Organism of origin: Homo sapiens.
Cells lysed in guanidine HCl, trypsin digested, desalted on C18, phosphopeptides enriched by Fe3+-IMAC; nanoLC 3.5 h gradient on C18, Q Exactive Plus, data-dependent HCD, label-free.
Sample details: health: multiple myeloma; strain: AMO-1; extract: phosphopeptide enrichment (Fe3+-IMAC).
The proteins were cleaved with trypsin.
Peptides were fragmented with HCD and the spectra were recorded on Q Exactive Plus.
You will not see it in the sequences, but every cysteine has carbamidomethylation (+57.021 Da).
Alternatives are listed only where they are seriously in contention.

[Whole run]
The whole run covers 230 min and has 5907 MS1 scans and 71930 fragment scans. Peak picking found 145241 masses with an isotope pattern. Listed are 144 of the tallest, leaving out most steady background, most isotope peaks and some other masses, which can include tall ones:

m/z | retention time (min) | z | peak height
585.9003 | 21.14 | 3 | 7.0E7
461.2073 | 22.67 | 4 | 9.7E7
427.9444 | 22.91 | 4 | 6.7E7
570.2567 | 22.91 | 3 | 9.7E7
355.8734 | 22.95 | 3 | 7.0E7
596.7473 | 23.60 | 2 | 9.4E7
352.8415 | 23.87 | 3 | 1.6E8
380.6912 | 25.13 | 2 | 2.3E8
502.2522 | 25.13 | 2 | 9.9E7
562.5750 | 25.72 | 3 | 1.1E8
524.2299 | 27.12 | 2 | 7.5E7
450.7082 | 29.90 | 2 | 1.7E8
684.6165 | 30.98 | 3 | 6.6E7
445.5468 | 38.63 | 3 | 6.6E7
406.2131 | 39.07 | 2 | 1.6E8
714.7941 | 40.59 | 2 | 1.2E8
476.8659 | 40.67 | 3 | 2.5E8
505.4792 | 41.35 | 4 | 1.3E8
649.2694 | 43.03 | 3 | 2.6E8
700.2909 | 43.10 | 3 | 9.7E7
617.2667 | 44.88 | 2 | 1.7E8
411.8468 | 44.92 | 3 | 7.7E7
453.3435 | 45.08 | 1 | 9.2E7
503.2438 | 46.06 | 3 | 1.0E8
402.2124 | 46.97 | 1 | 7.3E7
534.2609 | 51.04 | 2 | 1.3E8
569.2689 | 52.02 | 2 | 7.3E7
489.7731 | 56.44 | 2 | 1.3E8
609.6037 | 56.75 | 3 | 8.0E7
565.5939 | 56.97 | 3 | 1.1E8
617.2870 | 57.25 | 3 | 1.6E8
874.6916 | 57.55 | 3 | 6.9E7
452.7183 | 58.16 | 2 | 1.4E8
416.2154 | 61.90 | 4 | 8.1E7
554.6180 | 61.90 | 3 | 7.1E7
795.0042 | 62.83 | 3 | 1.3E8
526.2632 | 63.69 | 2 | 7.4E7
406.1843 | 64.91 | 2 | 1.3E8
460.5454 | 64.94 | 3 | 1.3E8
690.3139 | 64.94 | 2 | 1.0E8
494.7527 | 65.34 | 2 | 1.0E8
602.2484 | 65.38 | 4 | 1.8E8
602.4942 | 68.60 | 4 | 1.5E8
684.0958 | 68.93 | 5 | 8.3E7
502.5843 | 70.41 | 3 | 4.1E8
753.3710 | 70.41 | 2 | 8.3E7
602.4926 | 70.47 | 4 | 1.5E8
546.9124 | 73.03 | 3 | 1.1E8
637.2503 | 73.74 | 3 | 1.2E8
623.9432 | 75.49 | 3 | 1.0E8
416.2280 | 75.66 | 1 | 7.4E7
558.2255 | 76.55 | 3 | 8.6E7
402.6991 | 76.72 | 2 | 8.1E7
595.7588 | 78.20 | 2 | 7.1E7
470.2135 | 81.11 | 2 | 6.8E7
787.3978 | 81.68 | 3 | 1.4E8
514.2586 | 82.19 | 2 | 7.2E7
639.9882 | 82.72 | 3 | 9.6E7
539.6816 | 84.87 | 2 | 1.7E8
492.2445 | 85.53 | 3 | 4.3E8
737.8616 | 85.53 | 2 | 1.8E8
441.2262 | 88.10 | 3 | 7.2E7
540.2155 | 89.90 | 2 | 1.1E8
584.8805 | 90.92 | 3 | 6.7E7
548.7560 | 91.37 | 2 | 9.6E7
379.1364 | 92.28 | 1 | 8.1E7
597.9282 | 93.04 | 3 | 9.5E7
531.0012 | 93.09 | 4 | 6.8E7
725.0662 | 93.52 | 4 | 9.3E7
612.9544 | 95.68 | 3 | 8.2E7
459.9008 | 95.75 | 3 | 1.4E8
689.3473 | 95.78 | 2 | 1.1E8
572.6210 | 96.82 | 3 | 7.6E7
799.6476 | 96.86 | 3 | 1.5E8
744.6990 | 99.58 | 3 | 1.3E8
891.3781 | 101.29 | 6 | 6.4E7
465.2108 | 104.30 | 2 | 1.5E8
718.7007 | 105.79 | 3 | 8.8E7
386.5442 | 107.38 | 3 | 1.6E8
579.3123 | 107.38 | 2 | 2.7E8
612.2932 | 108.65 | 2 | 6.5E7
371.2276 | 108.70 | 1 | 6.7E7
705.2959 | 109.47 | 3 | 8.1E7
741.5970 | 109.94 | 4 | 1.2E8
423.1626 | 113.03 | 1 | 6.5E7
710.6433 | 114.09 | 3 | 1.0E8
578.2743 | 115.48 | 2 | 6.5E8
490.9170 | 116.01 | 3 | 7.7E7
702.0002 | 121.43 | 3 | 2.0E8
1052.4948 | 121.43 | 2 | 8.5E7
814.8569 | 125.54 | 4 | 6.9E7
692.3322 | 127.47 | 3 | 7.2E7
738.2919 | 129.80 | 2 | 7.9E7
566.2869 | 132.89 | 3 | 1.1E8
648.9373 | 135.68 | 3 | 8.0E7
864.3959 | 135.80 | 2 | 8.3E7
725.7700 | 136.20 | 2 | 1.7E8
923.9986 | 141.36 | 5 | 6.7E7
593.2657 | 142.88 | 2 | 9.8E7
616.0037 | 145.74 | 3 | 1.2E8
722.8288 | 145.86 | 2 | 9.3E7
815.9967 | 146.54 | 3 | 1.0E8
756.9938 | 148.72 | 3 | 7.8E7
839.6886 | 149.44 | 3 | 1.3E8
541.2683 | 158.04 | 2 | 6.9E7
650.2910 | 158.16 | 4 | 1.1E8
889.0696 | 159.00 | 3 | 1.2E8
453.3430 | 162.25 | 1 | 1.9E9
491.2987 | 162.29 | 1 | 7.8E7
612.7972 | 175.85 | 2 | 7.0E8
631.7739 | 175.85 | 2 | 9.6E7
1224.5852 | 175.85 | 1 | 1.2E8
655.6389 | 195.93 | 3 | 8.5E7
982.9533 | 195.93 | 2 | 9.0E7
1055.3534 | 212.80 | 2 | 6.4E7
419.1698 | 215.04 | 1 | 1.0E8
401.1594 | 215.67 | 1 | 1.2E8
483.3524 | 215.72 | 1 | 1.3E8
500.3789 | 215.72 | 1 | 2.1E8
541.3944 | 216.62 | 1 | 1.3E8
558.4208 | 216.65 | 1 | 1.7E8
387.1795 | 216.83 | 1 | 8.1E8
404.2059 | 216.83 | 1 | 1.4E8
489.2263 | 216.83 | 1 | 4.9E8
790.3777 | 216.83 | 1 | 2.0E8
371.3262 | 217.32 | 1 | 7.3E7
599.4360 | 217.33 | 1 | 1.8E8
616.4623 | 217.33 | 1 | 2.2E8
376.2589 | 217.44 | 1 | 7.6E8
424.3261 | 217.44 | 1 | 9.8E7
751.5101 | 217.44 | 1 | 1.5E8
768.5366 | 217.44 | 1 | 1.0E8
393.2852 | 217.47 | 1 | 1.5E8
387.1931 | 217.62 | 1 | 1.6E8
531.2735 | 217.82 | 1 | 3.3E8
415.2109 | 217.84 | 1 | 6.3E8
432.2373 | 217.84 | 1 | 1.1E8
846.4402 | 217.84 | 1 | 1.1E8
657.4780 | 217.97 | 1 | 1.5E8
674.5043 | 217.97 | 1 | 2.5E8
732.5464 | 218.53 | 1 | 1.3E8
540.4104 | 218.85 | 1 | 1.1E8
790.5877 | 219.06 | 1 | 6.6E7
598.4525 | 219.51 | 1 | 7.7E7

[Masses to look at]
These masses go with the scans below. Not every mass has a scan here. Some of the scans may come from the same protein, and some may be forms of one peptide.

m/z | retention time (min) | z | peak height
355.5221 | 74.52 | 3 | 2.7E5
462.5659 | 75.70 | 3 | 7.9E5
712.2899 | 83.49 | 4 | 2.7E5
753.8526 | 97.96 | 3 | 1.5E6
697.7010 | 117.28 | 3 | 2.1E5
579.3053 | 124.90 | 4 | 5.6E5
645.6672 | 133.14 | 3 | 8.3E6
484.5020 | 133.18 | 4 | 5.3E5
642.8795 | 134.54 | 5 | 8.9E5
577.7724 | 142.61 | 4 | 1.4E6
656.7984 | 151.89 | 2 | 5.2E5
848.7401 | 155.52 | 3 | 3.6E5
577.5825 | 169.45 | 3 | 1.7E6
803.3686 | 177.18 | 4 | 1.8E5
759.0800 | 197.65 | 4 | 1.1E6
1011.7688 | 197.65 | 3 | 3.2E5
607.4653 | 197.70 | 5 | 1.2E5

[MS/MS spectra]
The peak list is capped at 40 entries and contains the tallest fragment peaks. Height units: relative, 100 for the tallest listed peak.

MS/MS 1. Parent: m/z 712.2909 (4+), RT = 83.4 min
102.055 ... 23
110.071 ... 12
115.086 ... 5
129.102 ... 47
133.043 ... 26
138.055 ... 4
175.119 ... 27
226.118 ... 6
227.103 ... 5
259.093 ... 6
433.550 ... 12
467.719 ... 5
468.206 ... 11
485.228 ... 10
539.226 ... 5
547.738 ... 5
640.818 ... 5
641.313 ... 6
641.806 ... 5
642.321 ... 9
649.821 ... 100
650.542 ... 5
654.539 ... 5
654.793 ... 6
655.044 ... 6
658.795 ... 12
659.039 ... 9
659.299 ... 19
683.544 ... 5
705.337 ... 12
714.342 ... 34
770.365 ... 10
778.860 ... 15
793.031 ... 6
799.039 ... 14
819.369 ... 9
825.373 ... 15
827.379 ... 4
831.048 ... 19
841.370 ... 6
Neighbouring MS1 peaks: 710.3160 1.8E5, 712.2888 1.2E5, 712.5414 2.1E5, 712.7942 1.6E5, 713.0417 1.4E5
Peptide: CPARLS(+79.97)DS(+79.97)ENEEPSRGQMTQTHR
Confidence: 0.85
Assignments: Imm-E 102.055, Imm-H 110.071, a1 133.043, y1 175.119, internal EP 227.103, internal EE 259.093, y11+++ 433.550, b4-NH3 468.206, b4 485.228, y11-H2O++ 640.818, y11-NH3++ 641.313, y11++ 649.821, y12-H2O++ 705.337, y12++ 714.342, y13++ 778.860, y14-NH3++ 827.379

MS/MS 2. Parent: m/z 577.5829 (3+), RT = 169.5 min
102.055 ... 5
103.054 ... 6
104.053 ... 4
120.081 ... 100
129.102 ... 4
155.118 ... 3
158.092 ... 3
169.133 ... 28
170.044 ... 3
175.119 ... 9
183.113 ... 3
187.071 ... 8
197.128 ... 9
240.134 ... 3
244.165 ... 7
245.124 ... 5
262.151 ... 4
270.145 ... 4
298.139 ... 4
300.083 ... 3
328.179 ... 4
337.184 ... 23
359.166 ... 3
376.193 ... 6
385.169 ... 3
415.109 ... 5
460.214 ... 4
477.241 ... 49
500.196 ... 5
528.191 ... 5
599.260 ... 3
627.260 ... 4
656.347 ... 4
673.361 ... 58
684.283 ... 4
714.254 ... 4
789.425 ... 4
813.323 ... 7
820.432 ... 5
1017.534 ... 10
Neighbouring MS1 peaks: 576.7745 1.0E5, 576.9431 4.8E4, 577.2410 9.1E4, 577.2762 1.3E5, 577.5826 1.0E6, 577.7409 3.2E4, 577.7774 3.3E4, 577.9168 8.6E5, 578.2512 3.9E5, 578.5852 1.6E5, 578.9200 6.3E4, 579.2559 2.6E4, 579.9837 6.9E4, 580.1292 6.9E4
Peptide: VDDDS(+79.97)LGEFPVTNSR
Confidence: 0.99
Assignments: Imm-E 102.055, Imm-F 120.081, y1-NH3 158.092, internal PV-CO 169.133, y1 175.119, internal GE 187.071, internal PV 197.128, y2-NH3 245.124, y2 262.151, y6-H2O++ 328.179, y6++ 337.184, y3-NH3 359.166, y3 376.193, y4-NH3 460.214, y4 477.241, b6-H3PO4 627.260, y6 673.361, b7-H3PO4 684.283, b8-H3PO4 813.323, y7 820.432

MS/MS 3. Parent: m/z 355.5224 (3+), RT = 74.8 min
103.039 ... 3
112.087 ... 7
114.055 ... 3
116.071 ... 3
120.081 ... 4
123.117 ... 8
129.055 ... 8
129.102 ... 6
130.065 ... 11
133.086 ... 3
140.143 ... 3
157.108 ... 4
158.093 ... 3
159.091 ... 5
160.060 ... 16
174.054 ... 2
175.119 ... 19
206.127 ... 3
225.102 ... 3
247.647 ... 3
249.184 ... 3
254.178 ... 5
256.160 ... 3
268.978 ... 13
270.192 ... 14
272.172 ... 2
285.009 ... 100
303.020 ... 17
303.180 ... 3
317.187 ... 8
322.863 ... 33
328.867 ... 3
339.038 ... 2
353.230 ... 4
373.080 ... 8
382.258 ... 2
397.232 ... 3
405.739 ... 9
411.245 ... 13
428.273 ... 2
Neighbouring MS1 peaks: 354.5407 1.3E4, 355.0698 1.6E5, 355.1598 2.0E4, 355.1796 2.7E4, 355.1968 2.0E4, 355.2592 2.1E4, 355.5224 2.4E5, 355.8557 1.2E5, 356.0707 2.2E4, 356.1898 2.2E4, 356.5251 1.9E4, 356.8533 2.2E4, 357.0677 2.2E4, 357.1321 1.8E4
Peptide: RLT(+79.97)WPRR
Confidence: 0.99
Assignments: Imm-R-NH3 112.087, y1-H2O 157.108, y1-NH3 158.093, Imm-W 159.091, y1 175.119, y3-NH3++ 206.127, b2 270.192, precursor-H3PO4+++ 322.863, b3-H3PO4 353.230, y6-H3PO4++ 405.739, y3-NH3 411.245, y3 428.273

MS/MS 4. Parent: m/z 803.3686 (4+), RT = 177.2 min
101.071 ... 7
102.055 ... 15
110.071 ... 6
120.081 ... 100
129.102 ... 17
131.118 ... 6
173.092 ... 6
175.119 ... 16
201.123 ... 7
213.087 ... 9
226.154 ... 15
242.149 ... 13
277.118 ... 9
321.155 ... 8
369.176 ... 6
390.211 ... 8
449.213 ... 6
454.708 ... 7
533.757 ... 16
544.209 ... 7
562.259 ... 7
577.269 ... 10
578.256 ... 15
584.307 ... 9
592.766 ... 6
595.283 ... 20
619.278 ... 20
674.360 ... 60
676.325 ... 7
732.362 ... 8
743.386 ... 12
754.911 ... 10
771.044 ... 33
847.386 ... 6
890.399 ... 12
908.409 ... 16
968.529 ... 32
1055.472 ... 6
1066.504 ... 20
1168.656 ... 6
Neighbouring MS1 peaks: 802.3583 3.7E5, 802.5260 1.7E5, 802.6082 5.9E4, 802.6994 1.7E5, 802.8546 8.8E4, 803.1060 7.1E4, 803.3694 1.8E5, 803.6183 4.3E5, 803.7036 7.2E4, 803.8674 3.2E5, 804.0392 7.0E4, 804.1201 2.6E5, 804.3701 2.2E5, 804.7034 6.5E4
Peptide: QSHLEPDTFEATQDDMVTVPKS(+79.97)PPAYAR
Confidence: 0.90
Assignments: a1 101.071, Imm-E 102.055, Imm-H 110.071, Imm-F 120.081, internal AT 173.092, y1 175.119, internal VT 201.123, internal PD 213.087, internal PK 226.154, internal FE 277.118, b4-NH3 449.213, b8++ 454.708, y9++ 533.757, b5-H2O 577.269, b5-NH3 578.256, b10++ 592.766, b5 595.283, b11-H2O++ 619.278, y6 674.360, y7-H3PO4 743.386, b8-H2O 890.399, b8 908.409, y9-H3PO4 968.529, b9 1055.472, y9 1066.504

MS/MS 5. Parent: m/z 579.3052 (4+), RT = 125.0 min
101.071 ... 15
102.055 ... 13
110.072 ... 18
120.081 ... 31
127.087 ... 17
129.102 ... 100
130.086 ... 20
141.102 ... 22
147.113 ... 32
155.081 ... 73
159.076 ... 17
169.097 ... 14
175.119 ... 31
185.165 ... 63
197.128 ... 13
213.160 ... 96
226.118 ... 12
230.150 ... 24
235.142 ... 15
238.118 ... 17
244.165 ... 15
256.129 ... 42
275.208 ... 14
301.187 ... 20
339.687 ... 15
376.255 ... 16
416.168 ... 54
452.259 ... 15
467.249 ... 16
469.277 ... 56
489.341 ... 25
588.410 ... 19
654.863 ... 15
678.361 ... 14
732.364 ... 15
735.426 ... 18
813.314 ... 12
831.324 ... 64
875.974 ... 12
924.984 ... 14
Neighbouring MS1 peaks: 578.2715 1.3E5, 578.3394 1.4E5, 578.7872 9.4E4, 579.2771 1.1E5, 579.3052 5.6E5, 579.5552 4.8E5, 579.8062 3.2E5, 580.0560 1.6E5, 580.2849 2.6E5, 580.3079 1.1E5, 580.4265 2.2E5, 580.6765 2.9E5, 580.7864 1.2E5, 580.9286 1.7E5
Peptide: IPGTPGAGGRLS(+79.97)PENNQVLTKK
Confidence: 0.80
Other candidates: IPGT(+79.97)PGAGGRLSPENNQVLTKK (0.10)
Positional isomers that this scan does not fully resolve.
Assignments under the best match: Imm-Q 101.071, Imm-E 102.055, y1-H2O 129.102, y1-NH3 130.086, y1 147.113, y2 275.208, y3 376.255, y4 489.341, y5 588.410, y17-H3PO4++ 875.974, y17++ 924.984

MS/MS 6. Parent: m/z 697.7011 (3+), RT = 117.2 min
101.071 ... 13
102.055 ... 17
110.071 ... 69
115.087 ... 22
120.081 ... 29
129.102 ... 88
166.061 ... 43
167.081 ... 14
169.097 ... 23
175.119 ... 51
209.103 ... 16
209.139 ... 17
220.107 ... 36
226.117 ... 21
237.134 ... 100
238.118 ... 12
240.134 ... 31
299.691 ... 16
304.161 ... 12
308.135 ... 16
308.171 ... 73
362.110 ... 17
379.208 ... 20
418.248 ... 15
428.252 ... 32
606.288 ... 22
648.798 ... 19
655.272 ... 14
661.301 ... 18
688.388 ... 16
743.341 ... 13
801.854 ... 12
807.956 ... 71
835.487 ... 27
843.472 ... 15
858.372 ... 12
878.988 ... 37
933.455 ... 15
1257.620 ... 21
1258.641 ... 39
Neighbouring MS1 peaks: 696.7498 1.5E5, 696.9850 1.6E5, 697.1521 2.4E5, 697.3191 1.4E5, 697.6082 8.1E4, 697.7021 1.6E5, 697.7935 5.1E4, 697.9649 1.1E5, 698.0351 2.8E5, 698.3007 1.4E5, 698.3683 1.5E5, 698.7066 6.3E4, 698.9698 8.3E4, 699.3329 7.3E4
Peptide: VHAAPAAPSATALPAS(+79.97)PVARR
Confidence: 0.90
Assignments: Imm-H 110.071, internal AP 169.097, y1 175.119, internal HA 209.103, a2 209.139, b2 237.134, internal AAP 240.134, y5++ 299.691, b3 308.171, b4 379.208, y8-H3PO4++ 418.248, y14-H3PO4++ 688.388, y17-H3PO4++ 807.956, y8-H3PO4 835.487, y18-H3PO4++ 843.472, y19-H3PO4++ 878.988, y8 933.455

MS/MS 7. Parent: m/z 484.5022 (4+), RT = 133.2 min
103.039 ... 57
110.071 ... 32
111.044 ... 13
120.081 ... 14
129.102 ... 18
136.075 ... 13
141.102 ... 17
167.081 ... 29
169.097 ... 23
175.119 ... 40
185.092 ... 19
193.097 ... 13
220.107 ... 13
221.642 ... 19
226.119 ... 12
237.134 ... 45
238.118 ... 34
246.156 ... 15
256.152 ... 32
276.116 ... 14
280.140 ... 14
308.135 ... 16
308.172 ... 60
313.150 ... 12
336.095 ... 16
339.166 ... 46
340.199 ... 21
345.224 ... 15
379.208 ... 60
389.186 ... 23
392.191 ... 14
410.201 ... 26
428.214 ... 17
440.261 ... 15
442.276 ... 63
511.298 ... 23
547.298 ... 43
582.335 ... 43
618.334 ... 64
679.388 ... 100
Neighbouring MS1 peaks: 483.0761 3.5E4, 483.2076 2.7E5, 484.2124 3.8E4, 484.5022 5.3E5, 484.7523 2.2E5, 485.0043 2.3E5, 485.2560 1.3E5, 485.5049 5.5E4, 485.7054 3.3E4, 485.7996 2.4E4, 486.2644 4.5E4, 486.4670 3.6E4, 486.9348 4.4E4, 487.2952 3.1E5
Compared with scan 6, this peptide measures about 156.10 Da lighter. The peaks in common include scan 6's b2, b3, b4 and y1. Shifted by that mass, divided by the ion's charge: scan 6's y5++ to 221.642 (y4++ here).
Peptide: VHAAPAAPSATALPAS(+79.97)PVAR
Confidence: 0.99
Assignments: Imm-H 110.071, internal AP-CO 141.102, internal PS-H2O 167.081, internal AP 169.097, y1 175.119, internal PS 185.092, y4++ 221.642, b2 237.134, y2 246.156, y5-H3PO4++ 256.152, internal HAA 280.140, b3 308.172, internal PAS(+79.97) 336.095, y7-H3PO4++ 340.199, y3 345.224, b4 379.208, y7++ 389.186, internal PSATA 428.214, y4 442.276, y5-H3PO4 511.298, b6 547.298, y6-H3PO4 582.335, b7 618.334, y7-H3PO4 679.388

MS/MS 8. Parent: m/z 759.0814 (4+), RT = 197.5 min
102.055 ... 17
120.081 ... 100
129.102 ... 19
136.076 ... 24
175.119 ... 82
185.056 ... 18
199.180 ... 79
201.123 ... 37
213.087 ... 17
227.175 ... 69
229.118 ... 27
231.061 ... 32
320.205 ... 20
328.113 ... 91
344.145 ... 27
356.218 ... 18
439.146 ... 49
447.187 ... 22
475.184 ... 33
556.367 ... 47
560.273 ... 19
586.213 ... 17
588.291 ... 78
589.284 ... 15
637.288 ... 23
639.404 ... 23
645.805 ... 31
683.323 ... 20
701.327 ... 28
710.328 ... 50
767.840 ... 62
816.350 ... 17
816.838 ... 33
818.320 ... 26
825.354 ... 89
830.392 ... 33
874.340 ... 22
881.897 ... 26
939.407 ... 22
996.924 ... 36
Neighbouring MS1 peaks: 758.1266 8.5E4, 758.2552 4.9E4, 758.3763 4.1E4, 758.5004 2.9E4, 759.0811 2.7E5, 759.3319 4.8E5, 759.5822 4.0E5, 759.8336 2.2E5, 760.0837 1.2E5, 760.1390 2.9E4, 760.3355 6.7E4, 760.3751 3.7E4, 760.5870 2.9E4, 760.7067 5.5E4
Peptide: ILEPDDFLDDLDDEDYEEDT(+79.97)PKRR
Confidence: 0.99
Assignments: Imm-E 102.055, Imm-F 120.081, Imm-Y 136.076, y1 175.119, a2 199.180, internal LD-CO 201.123, internal PD 213.087, b2 227.175, internal LD 229.118, internal DD 231.061, y5-H3PO4++ 320.205, internal PDD 328.113, internal LDD 344.145, b3 356.218, internal PDDF 475.184, y4 556.367, y9-H3PO4++ 588.291, y5-H3PO4 639.404, y10-H3PO4++ 645.805, b6 683.323, y11-H3PO4++ 710.328, y12-H3PO4++ 767.840, y13-H3PO4++ 825.354, b7 830.392, y13++ 874.340, y14-H3PO4++ 881.897, y15-H3PO4++ 939.407, y16-H3PO4++ 996.924

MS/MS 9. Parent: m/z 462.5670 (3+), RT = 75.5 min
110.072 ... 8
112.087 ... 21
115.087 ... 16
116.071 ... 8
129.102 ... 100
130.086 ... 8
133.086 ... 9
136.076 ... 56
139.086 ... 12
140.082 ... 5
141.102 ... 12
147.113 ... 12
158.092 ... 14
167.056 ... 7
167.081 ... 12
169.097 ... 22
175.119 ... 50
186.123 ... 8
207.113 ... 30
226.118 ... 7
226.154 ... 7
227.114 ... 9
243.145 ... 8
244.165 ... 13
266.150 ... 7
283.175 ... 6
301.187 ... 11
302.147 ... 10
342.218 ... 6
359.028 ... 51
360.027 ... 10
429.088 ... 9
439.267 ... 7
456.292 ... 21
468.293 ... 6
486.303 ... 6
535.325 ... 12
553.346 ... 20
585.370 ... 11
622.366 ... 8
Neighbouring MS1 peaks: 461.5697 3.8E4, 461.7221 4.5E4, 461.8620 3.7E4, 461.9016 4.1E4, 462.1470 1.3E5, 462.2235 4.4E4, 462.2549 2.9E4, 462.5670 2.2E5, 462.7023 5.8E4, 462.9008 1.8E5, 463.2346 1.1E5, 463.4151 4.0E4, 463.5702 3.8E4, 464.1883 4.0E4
Peptide: AYGGS(+79.97)ATIVNKPK
Confidence: 0.45
Other candidates: AYGGSAT(+79.97)IVNKPK (0.25); AY(+79.97)GGSATIVNKPK (0.20)
Positional isomers that this scan does not fully resolve.
Assignments under the best match: y1-H2O 129.102, y1-NH3 130.086, Imm-Y 136.076, y1 147.113, a2 207.113, y2-H2O 226.154, y2 244.165, internal VNKP 439.267, y4-H2O 468.293, y4 486.303, y5 585.370

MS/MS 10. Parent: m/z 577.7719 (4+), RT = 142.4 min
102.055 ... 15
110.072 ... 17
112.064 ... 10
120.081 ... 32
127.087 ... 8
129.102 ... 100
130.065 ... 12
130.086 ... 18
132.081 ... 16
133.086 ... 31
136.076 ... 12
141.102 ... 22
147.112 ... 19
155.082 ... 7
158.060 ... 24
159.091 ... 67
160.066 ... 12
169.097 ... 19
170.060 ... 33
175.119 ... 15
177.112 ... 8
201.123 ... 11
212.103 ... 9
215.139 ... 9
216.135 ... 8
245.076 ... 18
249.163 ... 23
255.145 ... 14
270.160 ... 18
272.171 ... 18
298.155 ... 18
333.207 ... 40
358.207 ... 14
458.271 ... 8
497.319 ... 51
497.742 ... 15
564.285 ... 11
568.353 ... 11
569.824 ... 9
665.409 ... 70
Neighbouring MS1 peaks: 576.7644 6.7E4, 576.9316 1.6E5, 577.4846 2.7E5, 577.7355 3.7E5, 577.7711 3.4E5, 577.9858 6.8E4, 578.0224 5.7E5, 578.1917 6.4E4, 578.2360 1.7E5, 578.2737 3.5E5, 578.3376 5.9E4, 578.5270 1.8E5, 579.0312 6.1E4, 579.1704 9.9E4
Peptide: WKELSKEDLSPAFDHS(+79.97)PNK
Confidence: 0.60
Assignments: Imm-E 102.055, Imm-H 110.072, Imm-F 120.081, y1-H2O 129.102, y1-NH3 130.086, y1 147.112, Imm-W 159.091, b2-NH3 298.155, y3 358.207, y9-H3PO4++ 497.742, y5-H3PO4 564.285

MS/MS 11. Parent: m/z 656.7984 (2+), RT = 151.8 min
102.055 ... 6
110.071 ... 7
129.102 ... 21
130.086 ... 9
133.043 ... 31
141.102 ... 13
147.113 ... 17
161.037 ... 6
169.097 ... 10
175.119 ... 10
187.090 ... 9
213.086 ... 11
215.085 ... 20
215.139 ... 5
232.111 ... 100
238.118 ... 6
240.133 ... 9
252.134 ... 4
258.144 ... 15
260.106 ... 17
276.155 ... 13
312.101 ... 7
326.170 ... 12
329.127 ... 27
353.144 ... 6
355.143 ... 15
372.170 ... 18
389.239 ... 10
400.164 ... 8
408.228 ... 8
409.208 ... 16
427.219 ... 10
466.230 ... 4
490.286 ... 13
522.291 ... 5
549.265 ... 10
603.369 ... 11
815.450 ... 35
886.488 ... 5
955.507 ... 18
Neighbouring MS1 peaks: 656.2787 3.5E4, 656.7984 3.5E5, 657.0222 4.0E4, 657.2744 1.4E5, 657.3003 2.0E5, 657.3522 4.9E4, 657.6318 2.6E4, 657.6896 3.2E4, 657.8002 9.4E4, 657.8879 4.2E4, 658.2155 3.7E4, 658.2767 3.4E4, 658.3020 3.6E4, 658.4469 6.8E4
Peptide: CVS(+79.97)APDLTIEK
Confidence: 0.99
Assignments: Imm-E 102.055, y1-H2O 129.102, y1-NH3 130.086, a1 133.043, internal AP-CO 141.102, y1 147.113, internal AP 169.097, internal PD 213.086, internal LT 215.139, a2 232.111, y2-H2O 258.144, b2 260.106, y2 276.155, internal PDL 326.170, b3-H3PO4 329.127, y3 389.239, b4-H3PO4 400.164, y7++ 408.228, internal PDLT 427.219, y4 490.286, y5 603.369, y7 815.450, y8 886.488, y9-H3PO4 955.507

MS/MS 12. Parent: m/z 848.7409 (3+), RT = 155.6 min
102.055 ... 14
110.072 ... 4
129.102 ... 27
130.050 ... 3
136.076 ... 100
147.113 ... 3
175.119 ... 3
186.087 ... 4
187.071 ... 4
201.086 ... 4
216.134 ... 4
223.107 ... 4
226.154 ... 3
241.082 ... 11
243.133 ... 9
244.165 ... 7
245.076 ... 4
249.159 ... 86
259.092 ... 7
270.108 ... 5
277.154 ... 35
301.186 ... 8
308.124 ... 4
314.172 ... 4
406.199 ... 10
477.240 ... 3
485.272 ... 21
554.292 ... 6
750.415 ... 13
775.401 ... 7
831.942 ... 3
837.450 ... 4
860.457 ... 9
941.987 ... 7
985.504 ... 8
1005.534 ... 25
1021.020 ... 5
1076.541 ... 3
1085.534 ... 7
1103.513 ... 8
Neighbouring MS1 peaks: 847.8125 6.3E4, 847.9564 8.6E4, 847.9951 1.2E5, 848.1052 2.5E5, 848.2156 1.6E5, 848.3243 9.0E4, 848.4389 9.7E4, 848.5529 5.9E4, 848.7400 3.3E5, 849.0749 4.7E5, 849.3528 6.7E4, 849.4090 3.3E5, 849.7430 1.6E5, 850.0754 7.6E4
Peptide: YLEASYGLGQGSSKPASPVS(+79.97)PSGPK
Confidence: 0.98
Assignments: Imm-E 102.055, y1-H2O 129.102, Imm-Y 136.076, y1 147.113, internal GQ 186.087, internal EA 201.086, internal SK 216.134, y2-H2O 226.154, internal LE 243.133, y2 244.165, a2 249.159, b2 277.154, y3 301.186, internal SYG 308.124, internal LEA 314.172, b3 406.199, y5 485.272, y6-H3PO4 554.292, y8-H3PO4 750.415, y17-H3PO4++ 775.401, y18-H3PO4++ 831.942, y9-H3PO4 837.450, y19-H3PO4++ 860.457, y20-H3PO4++ 941.987, y21-H3PO4++ 985.504, y11-H3PO4 1005.534, y22-H3PO4++ 1021.020, y23-H3PO4++ 1085.534, y11 1103.513

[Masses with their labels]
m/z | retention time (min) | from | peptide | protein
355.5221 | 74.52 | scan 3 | RLT(+79.97)WPRR | BCR
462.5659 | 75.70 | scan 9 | AYGGS(+79.97)ATIVNKPK (site uncertain) | TMCC3
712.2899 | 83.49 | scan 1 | CPARLS(+79.97)DS(+79.97)ENEEPSRGQMTQTHR | RNF169
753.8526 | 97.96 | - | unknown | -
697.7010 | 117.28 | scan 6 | VHAAPAAPSATALPAS(+79.97)PVARR | SH2D3C
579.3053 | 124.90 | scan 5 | IPGTPGAGGRLS(+79.97)PENNQVLTKK (site uncertain) | TAF12
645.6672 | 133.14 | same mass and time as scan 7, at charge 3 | VHAAPAAPSATALPAS(+79.97)PVAR | SH2D3C
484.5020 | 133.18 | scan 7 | VHAAPAAPSATALPAS(+79.97)PVAR | SH2D3C
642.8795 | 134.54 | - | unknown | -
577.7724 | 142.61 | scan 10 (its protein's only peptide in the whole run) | WKELSKEDLSPAFDHS(+79.97)PNK (uncertain) | PTPN2, if the peptide is right (rests on one peptide)
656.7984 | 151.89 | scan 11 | CVS(+79.97)APDLTIEK | RNF169
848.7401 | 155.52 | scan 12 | YLEASYGLGQGSSKPASPVS(+79.97)PSGPK | SH2D3C
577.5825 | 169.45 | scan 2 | VDDDS(+79.97)LGEFPVTNSR | DPF2
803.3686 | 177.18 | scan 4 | QSHLEPDTFEATQDDMVTVPKS(+79.97)PPAYAR | SH2D3C
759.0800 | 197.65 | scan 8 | ILEPDDFLDDLDDEDYEEDT(+79.97)PKRR | DPF2
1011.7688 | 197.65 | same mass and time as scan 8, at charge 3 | ILEPDDFLDDLDDEDYEEDT(+79.97)PKRR | DPF2
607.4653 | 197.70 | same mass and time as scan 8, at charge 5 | ILEPDDFLDDLDDEDYEEDT(+79.97)PKRR | DPF2

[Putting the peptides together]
- Scans 1 and 11: 2 peptides of E3 ubiquitin-protein ligase RNF169 (RNF169, Q8NCN4). These scans cover residues 242-264 and 337-347 of its 708 residues.
- Scans 2 and 8: 2 peptides of Zinc finger protein ubi-d4 (DPF2, Q92785). These scans cover residues 138-152 and 157-180 of its 391 residues.
- Scans 4, 6, 7 and 12: 4 peptides of SH2 domain-containing protein 3C (SH2D3C, Q8N5H7). These scans cover residues 42-69, 327-351 and 425-445 of its 860 residues.